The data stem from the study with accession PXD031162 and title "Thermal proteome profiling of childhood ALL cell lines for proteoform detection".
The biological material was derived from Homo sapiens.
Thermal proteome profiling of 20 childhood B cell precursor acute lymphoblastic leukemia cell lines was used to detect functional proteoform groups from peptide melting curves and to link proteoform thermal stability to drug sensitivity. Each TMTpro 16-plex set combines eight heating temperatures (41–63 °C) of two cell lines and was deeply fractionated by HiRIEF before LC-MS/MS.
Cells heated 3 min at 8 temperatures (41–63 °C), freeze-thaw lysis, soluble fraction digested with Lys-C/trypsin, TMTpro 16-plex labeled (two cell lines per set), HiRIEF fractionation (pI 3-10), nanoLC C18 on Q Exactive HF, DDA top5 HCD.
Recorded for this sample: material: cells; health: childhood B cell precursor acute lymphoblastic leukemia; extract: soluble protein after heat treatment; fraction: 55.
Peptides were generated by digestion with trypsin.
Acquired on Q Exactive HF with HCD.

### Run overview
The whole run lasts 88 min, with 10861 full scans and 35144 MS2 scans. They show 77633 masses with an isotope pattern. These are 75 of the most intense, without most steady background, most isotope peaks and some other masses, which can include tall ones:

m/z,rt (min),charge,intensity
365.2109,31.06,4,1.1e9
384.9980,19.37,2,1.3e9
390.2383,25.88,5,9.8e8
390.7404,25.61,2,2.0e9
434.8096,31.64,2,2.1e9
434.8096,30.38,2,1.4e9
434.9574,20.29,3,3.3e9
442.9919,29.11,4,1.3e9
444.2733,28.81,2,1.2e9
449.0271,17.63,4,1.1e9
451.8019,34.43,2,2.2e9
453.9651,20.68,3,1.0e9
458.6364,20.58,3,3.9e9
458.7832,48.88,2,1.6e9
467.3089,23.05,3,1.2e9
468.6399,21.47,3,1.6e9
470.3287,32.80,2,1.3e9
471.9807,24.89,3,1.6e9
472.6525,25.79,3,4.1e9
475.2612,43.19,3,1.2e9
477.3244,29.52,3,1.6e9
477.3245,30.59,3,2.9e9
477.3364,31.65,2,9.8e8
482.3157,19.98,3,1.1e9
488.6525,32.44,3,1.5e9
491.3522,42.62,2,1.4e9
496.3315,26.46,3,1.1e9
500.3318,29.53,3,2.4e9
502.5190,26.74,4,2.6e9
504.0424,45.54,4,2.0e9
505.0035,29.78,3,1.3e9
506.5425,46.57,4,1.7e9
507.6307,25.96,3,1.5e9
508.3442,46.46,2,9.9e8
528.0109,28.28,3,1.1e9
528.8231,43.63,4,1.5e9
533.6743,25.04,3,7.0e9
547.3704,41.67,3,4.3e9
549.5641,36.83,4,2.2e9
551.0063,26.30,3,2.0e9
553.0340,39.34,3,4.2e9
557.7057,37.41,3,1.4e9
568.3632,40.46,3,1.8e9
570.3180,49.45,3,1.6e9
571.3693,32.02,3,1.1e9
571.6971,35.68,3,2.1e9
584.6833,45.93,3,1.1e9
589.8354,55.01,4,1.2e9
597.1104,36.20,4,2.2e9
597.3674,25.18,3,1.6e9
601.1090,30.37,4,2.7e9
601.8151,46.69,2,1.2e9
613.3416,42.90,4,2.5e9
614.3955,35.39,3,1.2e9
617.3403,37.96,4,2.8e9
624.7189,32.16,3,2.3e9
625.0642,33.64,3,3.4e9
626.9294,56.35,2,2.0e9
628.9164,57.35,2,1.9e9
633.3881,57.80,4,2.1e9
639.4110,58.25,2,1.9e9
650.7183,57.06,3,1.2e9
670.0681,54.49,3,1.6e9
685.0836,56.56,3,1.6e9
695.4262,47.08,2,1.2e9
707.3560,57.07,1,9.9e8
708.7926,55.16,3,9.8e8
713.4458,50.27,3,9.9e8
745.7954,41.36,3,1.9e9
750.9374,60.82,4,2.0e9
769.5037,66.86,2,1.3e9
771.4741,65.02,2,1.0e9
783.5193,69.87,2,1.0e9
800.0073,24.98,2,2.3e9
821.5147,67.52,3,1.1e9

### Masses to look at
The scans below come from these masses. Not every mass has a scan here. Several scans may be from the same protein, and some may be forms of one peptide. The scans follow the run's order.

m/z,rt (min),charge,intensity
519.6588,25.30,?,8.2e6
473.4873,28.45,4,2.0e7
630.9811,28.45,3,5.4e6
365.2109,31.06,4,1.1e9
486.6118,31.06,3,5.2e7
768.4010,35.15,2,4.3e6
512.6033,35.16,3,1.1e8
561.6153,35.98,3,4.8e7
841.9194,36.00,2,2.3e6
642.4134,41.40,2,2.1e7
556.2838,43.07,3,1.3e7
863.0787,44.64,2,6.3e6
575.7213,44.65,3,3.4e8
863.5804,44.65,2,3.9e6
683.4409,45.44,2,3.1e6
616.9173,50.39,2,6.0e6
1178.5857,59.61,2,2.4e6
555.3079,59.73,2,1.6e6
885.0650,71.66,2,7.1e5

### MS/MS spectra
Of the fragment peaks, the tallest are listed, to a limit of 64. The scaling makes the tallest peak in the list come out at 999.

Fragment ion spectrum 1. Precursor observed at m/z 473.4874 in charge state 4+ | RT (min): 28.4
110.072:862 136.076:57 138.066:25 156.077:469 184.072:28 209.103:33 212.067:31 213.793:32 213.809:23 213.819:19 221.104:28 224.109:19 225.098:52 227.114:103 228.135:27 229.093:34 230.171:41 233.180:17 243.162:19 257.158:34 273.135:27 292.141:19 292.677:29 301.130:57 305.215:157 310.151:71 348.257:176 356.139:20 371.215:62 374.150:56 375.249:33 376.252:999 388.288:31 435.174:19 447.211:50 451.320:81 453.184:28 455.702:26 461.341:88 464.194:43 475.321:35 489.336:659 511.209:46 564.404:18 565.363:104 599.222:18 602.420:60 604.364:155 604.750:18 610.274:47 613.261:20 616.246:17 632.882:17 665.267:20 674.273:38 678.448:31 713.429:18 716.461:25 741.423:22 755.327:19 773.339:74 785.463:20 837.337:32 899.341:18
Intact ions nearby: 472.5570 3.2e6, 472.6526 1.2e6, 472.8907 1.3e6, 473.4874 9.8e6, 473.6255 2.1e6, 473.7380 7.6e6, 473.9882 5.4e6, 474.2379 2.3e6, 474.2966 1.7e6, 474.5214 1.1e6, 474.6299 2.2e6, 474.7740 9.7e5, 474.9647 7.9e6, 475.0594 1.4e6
Plausible peptides:
- (tmtpro)-ALLNNSHYYHM(ox)AH: 0.99
From: Dihydrolipoyl dehydrogenase, mitochondrial (DLD, P09622)
Explained peaks:
156.077	y1
227.114	y2
374.150	y3
511.209	y4
674.273	y5
837.337	y6
376.252	b1
489.336	b2
602.420	b3
716.461	b4
138.066	y1-H2O
209.103	y2-H2O
310.151	y3-CH4SO
356.139	y3-H2O
447.211	y4-CH4SO
610.274	y5-CH4SO
773.339	y6-CH4SO
348.257	a1
461.341	a2
225.098	internal-SH
228.135	internal-LN
229.093	internal-NN
273.135	internal-HY-CO
301.130	internal-HY
453.184	internal-NNSH
464.194	internal-HYY
110.072	H immonium
136.076	Y immonium
305.215	cleaved tag

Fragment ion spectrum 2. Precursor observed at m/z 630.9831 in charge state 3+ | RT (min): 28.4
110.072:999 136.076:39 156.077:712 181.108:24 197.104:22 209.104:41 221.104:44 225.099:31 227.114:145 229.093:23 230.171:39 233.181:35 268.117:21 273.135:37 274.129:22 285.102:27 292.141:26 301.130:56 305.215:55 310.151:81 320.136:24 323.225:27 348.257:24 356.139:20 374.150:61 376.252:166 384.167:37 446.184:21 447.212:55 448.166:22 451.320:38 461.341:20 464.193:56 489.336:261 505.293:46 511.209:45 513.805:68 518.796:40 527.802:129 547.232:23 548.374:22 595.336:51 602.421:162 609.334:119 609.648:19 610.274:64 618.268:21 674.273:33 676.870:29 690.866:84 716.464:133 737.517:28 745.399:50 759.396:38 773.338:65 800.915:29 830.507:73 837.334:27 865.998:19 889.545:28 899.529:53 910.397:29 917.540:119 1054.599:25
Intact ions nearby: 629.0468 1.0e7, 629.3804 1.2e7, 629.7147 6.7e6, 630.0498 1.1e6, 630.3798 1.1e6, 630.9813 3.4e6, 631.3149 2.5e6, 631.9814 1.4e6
Same neutral mass as scan 1, at another charge and at about the same time. Shared peaks include scan 1's b3, b4, y1, y2, y3, y4, y5 and y6.
Plausible peptides:
- (tmtpro)-ALLNNSHYYHM(ox)AH: 0.99
From: Dihydrolipoyl dehydrogenase, mitochondrial (DLD, P09622)
Explained peaks:
156.077	y1
227.114	y2
374.150	y3
511.209	y4
674.273	y5
837.334	y6
376.252	b1
489.336	b2
602.421	b3
716.464	b4
830.507	b5
917.540	b6
1054.599	b7
527.802	b7^2+
609.334	b8^2+
690.866	b9^2+
759.396	b10^2+
209.104	y2-H2O
310.151	y3-CH4SO
356.139	y3-H2O
447.212	y4-CH4SO
610.274	y5-CH4SO
773.338	y6-CH4SO
910.397	y7-CH4SO
899.529	b6-H2O
518.796	b7-H2O^2+
348.257	a1
461.341	a2
889.545	a6
609.648	precursor-CH4SO^3+
197.104	internal-SH-CO
225.099	internal-SH
229.093	internal-NN
273.135	internal-HY-CO
285.102	internal-HM(ox)
301.130	internal-HY
448.166	internal-YHM(ox)
464.193	internal-HYY
110.072	H immonium
136.076	Y immonium
305.215	cleaved tag

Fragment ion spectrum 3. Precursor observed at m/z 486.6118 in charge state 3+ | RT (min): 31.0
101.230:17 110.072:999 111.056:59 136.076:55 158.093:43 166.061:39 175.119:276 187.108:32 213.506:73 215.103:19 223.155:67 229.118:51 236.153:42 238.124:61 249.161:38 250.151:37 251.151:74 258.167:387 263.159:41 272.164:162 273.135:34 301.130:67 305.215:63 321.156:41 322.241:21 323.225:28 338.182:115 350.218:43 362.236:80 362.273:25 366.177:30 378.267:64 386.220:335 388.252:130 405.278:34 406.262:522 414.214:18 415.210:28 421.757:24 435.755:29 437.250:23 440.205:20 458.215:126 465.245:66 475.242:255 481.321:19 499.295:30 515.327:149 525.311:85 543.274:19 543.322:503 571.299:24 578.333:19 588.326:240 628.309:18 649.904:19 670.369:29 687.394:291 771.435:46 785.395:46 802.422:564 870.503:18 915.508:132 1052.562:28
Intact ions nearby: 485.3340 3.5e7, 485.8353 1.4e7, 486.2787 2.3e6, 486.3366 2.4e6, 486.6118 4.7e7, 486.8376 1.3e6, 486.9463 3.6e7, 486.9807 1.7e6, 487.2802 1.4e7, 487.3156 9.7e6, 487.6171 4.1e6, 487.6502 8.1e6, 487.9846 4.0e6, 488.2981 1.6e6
Plausible peptides:
- (tmtpro)-THIDVIHYR: 0.99
From: DNA replication licensing factor MCM4 (MCM4, P33991)
Explained peaks:
175.119	y1
338.182	y2
475.242	y3
238.124	y3^2+
588.326	y4
687.394	y5
802.422	y6
915.508	y7
1052.562	y8
406.262	b1
543.322	b2
272.164	b2^2+
771.435	b4
386.220	b4^2+
870.503	b5
435.755	b5^2+
158.093	y1-NH3
321.156	y2-NH3
458.215	y3-NH3
571.299	y4-NH3
670.369	y5-NH3
785.395	y6-NH3
525.311	b2-H2O
263.159	b2-H2O^2+
378.267	a1
515.327	a2
187.108	internal-DV-CO
215.103	internal-DV
223.155	internal-HI-CO
229.118	internal-ID
251.151	internal-HI
273.135	internal-HY-CO
301.130	internal-HY
350.218	internal-VIH
366.177	internal-HID
414.214	internal-IHY
465.245	internal-HIDV
110.072	H immonium
136.076	Y immonium
305.215	cleaved tag

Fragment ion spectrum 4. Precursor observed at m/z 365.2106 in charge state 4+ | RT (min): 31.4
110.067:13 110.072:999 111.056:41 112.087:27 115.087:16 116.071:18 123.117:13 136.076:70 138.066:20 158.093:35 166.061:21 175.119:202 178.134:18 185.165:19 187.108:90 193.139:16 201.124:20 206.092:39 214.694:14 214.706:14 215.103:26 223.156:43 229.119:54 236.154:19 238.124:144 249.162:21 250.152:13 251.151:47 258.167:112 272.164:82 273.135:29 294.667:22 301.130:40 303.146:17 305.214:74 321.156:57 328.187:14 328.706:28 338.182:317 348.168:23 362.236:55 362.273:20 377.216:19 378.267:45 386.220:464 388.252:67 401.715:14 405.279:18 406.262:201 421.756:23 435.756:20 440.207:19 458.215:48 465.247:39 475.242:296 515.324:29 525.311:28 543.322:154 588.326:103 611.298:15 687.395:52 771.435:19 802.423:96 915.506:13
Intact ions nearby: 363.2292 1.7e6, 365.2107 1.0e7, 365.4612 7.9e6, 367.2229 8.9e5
Same neutral mass as scan 3, at another charge and at about the same time. The peaks in common include scan 3's y1, y2, y3, y3^2+, y4, y5, y6 and y7.
Plausible peptides:
- (tmtpro)-THIDVIHYR: 0.99
From: DNA replication licensing factor MCM4 (MCM4, P33991)
Explained peaks:
175.119	y1
338.182	y2
475.242	y3
238.124	y3^2+
588.326	y4
294.667	y4^2+
687.395	y5
802.423	y6
401.715	y6^2+
915.506	y7
406.262	b1
543.322	b2
272.164	b2^2+
328.706	b3^2+
771.435	b4
386.220	b4^2+
435.756	b5^2+
158.093	y1-NH3
321.156	y2-NH3
458.215	y3-NH3
525.311	b2-H2O
377.216	b4-H2O^2+
378.267	a1
515.324	a2
187.108	internal-DV-CO
201.124	internal-ID-CO
215.103	internal-DV
223.156	internal-HI-CO
229.119	internal-ID
251.151	internal-HI
273.135	internal-HY-CO
301.130	internal-HY
328.187	internal-IDV
465.247	internal-HIDV
110.072	H immonium
112.087	R-NH3 immonium
136.076	Y immonium
305.214	cleaved tag

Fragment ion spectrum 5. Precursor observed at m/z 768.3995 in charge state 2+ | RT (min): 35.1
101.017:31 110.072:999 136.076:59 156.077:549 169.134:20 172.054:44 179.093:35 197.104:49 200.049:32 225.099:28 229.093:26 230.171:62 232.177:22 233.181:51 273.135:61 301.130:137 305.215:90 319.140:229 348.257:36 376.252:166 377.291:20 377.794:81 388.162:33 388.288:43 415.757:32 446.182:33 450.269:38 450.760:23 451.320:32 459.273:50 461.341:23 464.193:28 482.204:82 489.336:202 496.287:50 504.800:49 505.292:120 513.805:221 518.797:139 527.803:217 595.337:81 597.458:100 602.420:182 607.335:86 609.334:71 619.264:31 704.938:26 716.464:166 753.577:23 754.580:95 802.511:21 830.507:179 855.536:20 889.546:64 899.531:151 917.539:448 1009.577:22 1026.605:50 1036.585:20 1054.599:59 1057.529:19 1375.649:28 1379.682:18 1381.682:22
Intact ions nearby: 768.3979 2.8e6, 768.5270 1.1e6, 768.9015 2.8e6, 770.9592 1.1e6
Against scan 1, this peptide measures about 355.14 Da lighter. Shared peaks include scan 1's b1, b2, b3, b4 and y1. Shifted by that mass: that scan's y5 to 319.140 (y2 here), y6 to 482.204 (y3 here).
Plausible peptides:
- (tmtpro)-ALLNNSHYYH: 0.99
From: Dihydrolipoyl dehydrogenase, mitochondrial (DLD, P09622)
Explained peaks:
156.077	y1
319.140	y2
482.204	y3
619.264	y4
376.252	b1
489.336	b2
602.420	b3
716.464	b4
830.507	b5
917.539	b6
1054.599	b7
527.803	b7^2+
609.334	b8^2+
301.130	y2-H2O
464.193	y3-H2O
899.531	b6-H2O
1036.585	b7-H2O
518.797	b7-H2O^2+
348.257	a1
461.341	a2
802.511	a5
889.546	a6
1026.605	a7
197.104	internal-SH-CO
225.099	internal-SH
229.093	internal-NN
388.162	internal-SHY
110.072	H immonium
136.076	Y immonium
305.215	cleaved tag

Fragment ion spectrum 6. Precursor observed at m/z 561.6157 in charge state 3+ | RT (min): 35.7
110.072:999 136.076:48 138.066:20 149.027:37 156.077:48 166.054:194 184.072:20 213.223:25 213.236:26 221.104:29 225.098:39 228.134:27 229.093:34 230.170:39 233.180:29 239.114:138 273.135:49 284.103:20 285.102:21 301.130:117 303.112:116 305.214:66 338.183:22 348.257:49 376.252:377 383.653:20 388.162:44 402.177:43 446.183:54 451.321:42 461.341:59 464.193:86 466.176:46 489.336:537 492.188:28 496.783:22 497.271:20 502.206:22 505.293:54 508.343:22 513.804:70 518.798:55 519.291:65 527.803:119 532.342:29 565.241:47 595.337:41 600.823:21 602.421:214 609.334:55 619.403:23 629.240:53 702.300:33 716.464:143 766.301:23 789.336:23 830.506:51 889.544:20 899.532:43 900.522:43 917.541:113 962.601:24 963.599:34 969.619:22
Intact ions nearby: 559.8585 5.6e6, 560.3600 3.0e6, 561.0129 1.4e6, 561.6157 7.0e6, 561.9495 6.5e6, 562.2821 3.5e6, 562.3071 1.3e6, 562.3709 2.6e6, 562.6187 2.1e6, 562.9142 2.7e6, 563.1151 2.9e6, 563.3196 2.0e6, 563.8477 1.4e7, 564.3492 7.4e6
Relative to scan 1, the neutral mass is about 208.10 Da lighter. Recurring here: that scan's b1, b2, b3 and b4. Shifted by that mass: that scan's y3 to 166.054 (y1 here), y4 to 303.112 (y2 here), y5 to 466.176 (y3 here), y6 to 629.240 (y4 here).
Plausible peptides:
- (tmtpro)-ALLNNSHYYHM(ox): 0.99
From: Dihydrolipoyl dehydrogenase, mitochondrial (DLD, P09622)
Explained peaks:
166.054	y1
303.112	y2
466.176	y3
629.240	y4
766.301	y5
383.653	y5^2+
376.252	b1
489.336	b2
602.421	b3
716.464	b4
830.506	b5
917.541	b6
527.803	b7^2+
609.334	b8^2+
239.114	y2-CH4SO
285.102	y2-H2O
402.177	y3-CH4SO
565.241	y4-CH4SO
702.300	y5-CH4SO
789.336	y6-CH4SO
899.532	b6-H2O
518.798	b7-H2O^2+
519.291	b7-NH3^2+
600.823	b8-NH3^2+
348.257	a1
461.341	a2
889.544	a6
225.098	internal-SH
228.134	internal-LN
229.093	internal-NN
273.135	internal-HY-CO
301.130	internal-HY
388.162	internal-SHY
464.193	internal-HYY
502.206	internal-NSHY
110.072	H immonium
136.076	Y immonium
305.214	cleaved tag

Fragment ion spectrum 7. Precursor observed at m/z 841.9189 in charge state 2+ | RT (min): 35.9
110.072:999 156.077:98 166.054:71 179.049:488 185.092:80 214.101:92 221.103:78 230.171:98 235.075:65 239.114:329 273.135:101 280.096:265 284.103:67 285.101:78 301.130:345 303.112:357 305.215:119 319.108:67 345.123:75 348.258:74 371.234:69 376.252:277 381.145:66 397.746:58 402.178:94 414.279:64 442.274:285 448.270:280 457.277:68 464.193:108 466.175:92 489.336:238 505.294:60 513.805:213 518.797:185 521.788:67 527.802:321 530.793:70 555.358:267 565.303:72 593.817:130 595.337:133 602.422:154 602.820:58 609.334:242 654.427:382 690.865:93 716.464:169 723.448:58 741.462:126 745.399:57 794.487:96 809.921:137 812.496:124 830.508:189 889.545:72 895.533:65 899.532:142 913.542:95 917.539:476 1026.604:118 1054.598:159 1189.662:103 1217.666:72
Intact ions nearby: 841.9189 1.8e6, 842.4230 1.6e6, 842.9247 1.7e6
The same neutral mass as scan 6, at another charge and at about the same time. Recurring here: that scan's b4, b5, b6, b7^2+, b8^2+, y1, y2 and y3.
Plausible peptides:
- (tmtpro)-ALLNNSHYYHM(ox): 0.99
From: Dihydrolipoyl dehydrogenase, mitochondrial (DLD, P09622)
Explained peaks:
166.054	y1
303.112	y2
466.175	y3
376.252	b1
489.336	b2
602.422	b3
716.464	b4
830.508	b5
917.539	b6
1054.598	b7
527.802	b7^2+
1217.666	b8
609.334	b8^2+
690.865	b9^2+
239.114	y2-CH4SO
285.101	y2-H2O
402.178	y3-CH4SO
812.496	b5-H2O
899.532	b6-H2O
518.797	b7-H2O^2+
348.258	a1
889.545	a6
1026.604	a7
1189.662	a8
809.921	precursor-CH4SO^2+
273.135	internal-HY-CO
301.130	internal-HY
464.193	internal-HYY
110.072	H immonium
305.215	cleaved tag

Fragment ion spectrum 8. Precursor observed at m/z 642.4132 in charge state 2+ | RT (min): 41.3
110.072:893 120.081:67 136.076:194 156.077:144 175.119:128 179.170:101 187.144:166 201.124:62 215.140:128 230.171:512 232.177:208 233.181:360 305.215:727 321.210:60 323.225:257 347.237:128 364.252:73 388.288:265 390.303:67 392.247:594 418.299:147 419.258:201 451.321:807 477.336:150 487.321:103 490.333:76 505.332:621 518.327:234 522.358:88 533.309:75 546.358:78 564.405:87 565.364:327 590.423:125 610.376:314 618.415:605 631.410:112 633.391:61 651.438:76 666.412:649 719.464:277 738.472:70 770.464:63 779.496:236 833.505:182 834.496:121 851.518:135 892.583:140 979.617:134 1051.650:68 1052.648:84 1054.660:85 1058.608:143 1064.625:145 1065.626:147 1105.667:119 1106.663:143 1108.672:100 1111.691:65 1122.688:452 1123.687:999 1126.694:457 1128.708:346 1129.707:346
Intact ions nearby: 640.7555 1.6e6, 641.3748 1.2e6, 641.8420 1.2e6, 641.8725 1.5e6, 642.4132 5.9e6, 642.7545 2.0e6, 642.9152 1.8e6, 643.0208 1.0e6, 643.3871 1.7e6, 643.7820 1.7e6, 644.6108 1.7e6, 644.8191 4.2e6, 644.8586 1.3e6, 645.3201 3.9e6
Plausible peptides:
- (tmtpro)-ISIGSAK(tmtpro): 0.80
- (tmtpro)-TVLSGAK(tmtpro): 0.05
- other: 0.15
From: Uncharacterized protein C2orf42 (C2orf42, Q9NWW7), if the peptide is right
Explained peaks, assuming the first:
451.321	y1
522.358	y2
666.412	y4
779.496	y5
418.299	b1
505.332	b2
618.415	b3
833.505	b6
487.321	b2-H2O
390.303	a1
477.336	a2
590.423	a3
305.215	cleaved tag

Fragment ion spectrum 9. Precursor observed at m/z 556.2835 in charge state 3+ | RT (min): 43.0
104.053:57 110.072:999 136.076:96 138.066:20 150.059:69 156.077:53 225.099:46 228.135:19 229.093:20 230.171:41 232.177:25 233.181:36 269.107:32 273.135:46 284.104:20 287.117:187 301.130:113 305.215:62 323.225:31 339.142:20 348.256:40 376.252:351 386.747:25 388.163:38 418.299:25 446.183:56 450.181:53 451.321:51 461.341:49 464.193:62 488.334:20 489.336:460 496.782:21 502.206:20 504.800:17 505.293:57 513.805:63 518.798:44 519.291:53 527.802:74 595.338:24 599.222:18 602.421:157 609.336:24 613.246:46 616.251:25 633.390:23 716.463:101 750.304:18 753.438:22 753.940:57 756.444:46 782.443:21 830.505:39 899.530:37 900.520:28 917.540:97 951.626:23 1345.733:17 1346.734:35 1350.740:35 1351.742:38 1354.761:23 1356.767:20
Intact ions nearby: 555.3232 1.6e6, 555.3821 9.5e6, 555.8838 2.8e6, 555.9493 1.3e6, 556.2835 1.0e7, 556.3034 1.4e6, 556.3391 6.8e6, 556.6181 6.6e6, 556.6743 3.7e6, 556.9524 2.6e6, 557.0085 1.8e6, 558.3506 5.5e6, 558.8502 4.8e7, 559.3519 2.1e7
Relative to scan 7, the neutral mass is about 15.99 Da lighter. The peaks in common include that scan's b1, b2, b3, b4, b5, b6, b7^2+ and b8^2+. Moved by the same mass: scan 7's y1 to 150.059, y2 to 287.117, y3 to 450.181.
Plausible peptides:
- (tmtpro)-ALLNNSHYYHM: 0.99
From: Dihydrolipoyl dehydrogenase, mitochondrial (DLD, P09622)
Explained peaks:
150.059	y1
287.117	y2
450.181	y3
613.246	y4
750.304	y5
376.252	b1
489.336	b2
602.421	b3
716.463	b4
830.505	b5
917.540	b6
527.802	b7^2+
609.336	b8^2+
269.107	y2-H2O
899.530	b6-H2O
900.520	b6-NH3
518.798	b7-H2O^2+
519.291	b7-NH3^2+
348.256	a1
461.341	a2
225.099	internal-SH
228.135	internal-LN
229.093	internal-NN
273.135	internal-HY-CO
301.130	internal-HY
339.142	internal-NSH
388.163	internal-SHY
464.193	internal-HYY
502.206	internal-NSHY
104.053	M immonium
110.072	H immonium
136.076	Y immonium
305.215	cleaved tag

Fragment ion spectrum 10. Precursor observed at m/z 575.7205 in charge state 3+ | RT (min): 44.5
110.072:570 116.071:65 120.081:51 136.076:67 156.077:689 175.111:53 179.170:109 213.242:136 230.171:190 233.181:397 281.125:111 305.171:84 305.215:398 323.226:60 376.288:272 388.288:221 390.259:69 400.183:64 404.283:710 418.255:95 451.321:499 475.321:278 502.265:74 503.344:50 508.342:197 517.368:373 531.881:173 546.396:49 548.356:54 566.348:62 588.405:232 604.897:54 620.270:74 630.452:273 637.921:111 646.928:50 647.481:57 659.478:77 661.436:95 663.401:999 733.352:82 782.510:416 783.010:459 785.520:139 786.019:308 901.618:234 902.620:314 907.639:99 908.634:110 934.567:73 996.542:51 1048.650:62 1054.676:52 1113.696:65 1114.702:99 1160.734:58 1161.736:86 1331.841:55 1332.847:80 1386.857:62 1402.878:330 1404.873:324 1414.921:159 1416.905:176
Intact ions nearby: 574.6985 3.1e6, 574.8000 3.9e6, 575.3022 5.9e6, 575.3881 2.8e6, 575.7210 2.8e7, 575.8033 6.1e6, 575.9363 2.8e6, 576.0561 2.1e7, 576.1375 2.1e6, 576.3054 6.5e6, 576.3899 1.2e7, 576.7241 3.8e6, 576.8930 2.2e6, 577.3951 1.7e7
Plausible peptides:
- (tmtpro)-VILK(tmtpro)PDK(tmtpro): 0.99
From: Pre-mRNA-processing-splicing factor 8 (PRPF8, Q6P2Q9)
Explained peaks:
451.321	y1
566.348	y2
663.401	y3
548.356	y4^2+
604.897	y5^2+
661.436	y6^2+
404.283	b1
517.368	b2
630.452	b3
531.881	b4^2+
637.921	b6^2+
376.288	a1
659.478	internal-ILK(tmtpro)
305.215	cleaved tag

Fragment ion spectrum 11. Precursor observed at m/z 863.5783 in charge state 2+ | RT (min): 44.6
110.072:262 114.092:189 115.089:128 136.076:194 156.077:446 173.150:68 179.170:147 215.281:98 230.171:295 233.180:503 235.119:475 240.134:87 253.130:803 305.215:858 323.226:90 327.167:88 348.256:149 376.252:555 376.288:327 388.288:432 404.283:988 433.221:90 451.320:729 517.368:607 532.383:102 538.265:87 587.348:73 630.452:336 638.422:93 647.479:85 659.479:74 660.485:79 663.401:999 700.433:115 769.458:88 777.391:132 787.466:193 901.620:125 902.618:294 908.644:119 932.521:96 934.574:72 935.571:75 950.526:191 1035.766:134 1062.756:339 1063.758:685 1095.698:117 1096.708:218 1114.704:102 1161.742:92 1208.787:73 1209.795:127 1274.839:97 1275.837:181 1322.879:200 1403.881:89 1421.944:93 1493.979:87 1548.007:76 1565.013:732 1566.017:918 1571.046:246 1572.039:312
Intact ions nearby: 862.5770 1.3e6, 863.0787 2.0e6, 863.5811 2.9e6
Plausible peptides:
- (tmtpro)-VILK(tmtpro)PDK(tmtpro) via the M+1 peak: 0.95
From: Pre-mRNA-processing-splicing factor 8 (PRPF8, Q6P2Q9)
Explained peaks:
451.320	y1
663.401	y3
1095.698	y4
1208.787	y5
404.283	b1
517.368	b2
630.452	b3
1062.756	b4
1274.839	b6
376.288	a1
659.479	internal-ILK(tmtpro)
305.215	cleaved tag
660.485	internal-ILK(tmtpro) 13C
1063.758	b4 13C
1096.708	y4 13C
1209.795	y5 13C
1275.837	b6 13C

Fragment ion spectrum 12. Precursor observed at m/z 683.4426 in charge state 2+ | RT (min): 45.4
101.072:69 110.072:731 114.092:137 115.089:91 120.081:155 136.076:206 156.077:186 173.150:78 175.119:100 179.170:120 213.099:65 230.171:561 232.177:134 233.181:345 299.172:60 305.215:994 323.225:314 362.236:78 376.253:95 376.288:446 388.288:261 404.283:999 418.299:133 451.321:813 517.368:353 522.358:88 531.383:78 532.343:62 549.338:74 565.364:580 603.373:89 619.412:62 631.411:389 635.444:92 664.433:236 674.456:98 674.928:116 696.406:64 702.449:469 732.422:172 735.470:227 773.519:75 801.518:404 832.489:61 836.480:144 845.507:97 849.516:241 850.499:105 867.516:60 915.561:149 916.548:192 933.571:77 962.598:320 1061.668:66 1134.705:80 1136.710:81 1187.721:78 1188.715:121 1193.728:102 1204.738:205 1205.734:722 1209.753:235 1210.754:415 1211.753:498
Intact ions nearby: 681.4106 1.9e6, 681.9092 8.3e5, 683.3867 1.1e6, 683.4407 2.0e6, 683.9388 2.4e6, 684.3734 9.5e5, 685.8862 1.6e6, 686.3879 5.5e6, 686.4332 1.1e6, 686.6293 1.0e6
Plausible peptides:
- (tmtpro)-VLNAVNK(tmtpro): 0.99
From: Retinoid-inducible serine carboxypeptidase (SCPEP1, Q9HB40)
Explained peaks:
451.321	y1
565.364	y2
664.433	y3
735.470	y4
849.516	y5
962.598	y6
404.283	b1
517.368	b2
631.411	b3
702.449	b4
801.518	b5
915.561	b6
832.489	y5-NH3
376.288	a1
674.456	a4
773.519	a5
674.928	precursor-NH3^2+
299.172	internal-LNA
305.215	cleaved tag

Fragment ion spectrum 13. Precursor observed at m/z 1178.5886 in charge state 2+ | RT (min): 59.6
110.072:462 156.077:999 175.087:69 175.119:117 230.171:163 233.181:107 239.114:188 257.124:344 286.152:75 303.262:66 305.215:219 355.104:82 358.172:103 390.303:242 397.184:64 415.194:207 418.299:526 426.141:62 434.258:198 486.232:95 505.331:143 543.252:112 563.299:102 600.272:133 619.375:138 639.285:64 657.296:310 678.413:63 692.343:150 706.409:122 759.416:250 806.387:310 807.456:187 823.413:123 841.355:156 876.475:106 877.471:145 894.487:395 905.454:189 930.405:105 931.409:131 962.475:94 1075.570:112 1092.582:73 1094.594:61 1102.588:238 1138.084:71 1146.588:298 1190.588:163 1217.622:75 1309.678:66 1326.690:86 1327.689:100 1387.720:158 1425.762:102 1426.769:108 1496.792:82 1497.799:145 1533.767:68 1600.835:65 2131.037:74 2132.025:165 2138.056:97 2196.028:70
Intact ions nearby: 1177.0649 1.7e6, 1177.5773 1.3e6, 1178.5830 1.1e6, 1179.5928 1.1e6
Plausible peptides:
- (tmtpro)-EEENVGIDITEPLYM(ox)QR: 0.99
From: DNA replication licensing factor MCM4 (MCM4, P33991)
Explained peaks:
175.119	y1
823.413	y6
434.258	b1
563.299	b2
692.343	b3
806.387	b4
905.454	b5
962.475	b6
1075.570	b7
1190.588	b8
1533.767	b11
286.152	y2-NH3
759.416	y6-CH4SO
1102.588	y9-CH4SO
1217.622	y10-CH4SO
1387.720	y12-CH4SO
1600.835	y14-CH4SO
1146.588	precursor-CH4SO^2+
305.215	cleaved tag

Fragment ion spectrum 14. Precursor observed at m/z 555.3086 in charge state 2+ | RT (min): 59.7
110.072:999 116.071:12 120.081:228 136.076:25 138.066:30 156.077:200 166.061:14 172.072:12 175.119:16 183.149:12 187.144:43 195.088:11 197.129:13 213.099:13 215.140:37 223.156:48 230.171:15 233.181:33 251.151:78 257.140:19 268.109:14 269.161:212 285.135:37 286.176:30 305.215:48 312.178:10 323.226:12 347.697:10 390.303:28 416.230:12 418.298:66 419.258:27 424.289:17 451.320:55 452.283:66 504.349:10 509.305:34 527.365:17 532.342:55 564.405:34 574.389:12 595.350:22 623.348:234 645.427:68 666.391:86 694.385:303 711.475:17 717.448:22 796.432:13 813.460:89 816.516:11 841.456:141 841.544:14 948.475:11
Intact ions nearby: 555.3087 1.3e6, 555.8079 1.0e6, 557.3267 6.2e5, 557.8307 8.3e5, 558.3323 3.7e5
Plausible peptides:
- (tmtpro)-FGNAFHL: 0.90
From: Pre-mRNA-processing-splicing factor 8 (PRPF8, Q6P2Q9)
Explained peaks:
269.161	y2
416.230	y3
452.283	b1
509.305	b2
623.348	b3
694.385	b4
841.456	b5
251.151	y2-H2O
424.289	a1
595.350	a3
666.391	a4
813.460	a5
172.072	internal-GN
257.140	internal-FH-CO
285.135	internal-FH
110.072	H immonium
120.081	F immonium
305.215	cleaved tag

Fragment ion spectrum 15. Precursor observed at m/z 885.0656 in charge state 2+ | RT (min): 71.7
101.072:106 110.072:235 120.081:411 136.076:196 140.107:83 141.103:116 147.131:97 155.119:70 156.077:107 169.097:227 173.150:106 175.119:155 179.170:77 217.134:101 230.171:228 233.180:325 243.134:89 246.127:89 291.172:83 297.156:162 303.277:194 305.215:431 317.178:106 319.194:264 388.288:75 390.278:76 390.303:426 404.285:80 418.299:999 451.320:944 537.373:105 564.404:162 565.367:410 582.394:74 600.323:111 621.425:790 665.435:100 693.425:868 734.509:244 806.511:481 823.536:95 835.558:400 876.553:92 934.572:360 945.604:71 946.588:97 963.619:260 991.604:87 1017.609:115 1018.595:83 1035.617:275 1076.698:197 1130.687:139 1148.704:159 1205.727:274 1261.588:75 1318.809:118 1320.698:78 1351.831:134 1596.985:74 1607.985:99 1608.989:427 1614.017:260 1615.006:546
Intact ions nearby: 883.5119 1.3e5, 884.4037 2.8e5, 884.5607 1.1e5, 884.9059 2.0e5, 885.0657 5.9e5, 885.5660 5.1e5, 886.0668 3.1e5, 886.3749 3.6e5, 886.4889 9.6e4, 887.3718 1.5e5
Plausible peptides:
- (tmtpro)-LFQLQTLGLK(tmtpro): 0.99
From: CCR4-NOT transcription complex subunit 6-like (CNOT6L, Q96LI5) (or a close relative)
Explained peaks:
451.320	y1
564.404	y2
621.425	y3
734.509	y4
835.558	y5
963.619	y6
1076.698	y7
1351.831	y9
418.299	b1
565.367	b2
693.425	b3
806.511	b4
934.572	b5
1035.617	b6
1148.704	b7
1205.727	b8
1318.809	b9
945.604	y6-H2O
946.588	y6-NH3
1017.609	b6-H2O
1018.595	b6-NH3
1130.687	b7-H2O
390.303	a1
537.373	a2
665.435	a3
876.553	precursor-NH3^2+
101.072	Q immonium
120.081	F immonium
305.215	cleaved tag

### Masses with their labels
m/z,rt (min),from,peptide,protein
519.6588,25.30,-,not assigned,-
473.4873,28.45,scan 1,(tmtpro)-ALLNNSHYYHM(ox)AH,DLD
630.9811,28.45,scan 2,(tmtpro)-ALLNNSHYYHM(ox)AH,DLD
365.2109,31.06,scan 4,(tmtpro)-THIDVIHYR,MCM4
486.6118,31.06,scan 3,(tmtpro)-THIDVIHYR,MCM4
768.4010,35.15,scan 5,(tmtpro)-ALLNNSHYYH,DLD
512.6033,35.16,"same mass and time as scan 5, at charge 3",(tmtpro)-ALLNNSHYYH,DLD
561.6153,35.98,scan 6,(tmtpro)-ALLNNSHYYHM(ox),DLD
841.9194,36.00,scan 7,(tmtpro)-ALLNNSHYYHM(ox),DLD
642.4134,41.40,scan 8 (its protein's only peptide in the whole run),(tmtpro)-ISIGSAK(tmtpro) (uncertain),"C2orf42, if the peptide is right (rests on one peptide)"
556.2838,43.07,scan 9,(tmtpro)-ALLNNSHYYHM,DLD
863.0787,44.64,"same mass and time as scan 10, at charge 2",(tmtpro)-VILK(tmtpro)PDK(tmtpro),PRPF8
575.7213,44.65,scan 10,(tmtpro)-VILK(tmtpro)PDK(tmtpro),PRPF8
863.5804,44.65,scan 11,(tmtpro)-VILK(tmtpro)PDK(tmtpro) via the M+1 peak,PRPF8
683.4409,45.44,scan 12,(tmtpro)-VLNAVNK(tmtpro),SCPEP1
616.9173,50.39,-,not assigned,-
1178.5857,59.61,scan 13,(tmtpro)-EEENVGIDITEPLYM(ox)QR,MCM4
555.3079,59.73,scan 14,(tmtpro)-FGNAFHL,PRPF8
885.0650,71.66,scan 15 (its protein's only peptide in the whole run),(tmtpro)-LFQLQTLGLK(tmtpro),CNOT6L (or a close relative) (rests on one peptide)

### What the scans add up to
- Scans 1, 2, 5, 6, 7 and 9: 3 peptides of Dihydrolipoyl dehydrogenase, mitochondrial (DLD, P09622). These scans cover residues 90-102 of its 509 residues.
- Scans 3, 4 and 13: 2 peptides of DNA replication licensing factor MCM4 (MCM4, P33991). These scans cover residues 180-196 and 414-422 of its 863 residues.
- Scans 10, 11 and 14: 2 peptides of Pre-mRNA-processing-splicing factor 8 (PRPF8, Q6P2Q9). These scans cover residues 540-546 and 1952-1958 of its 2335 residues.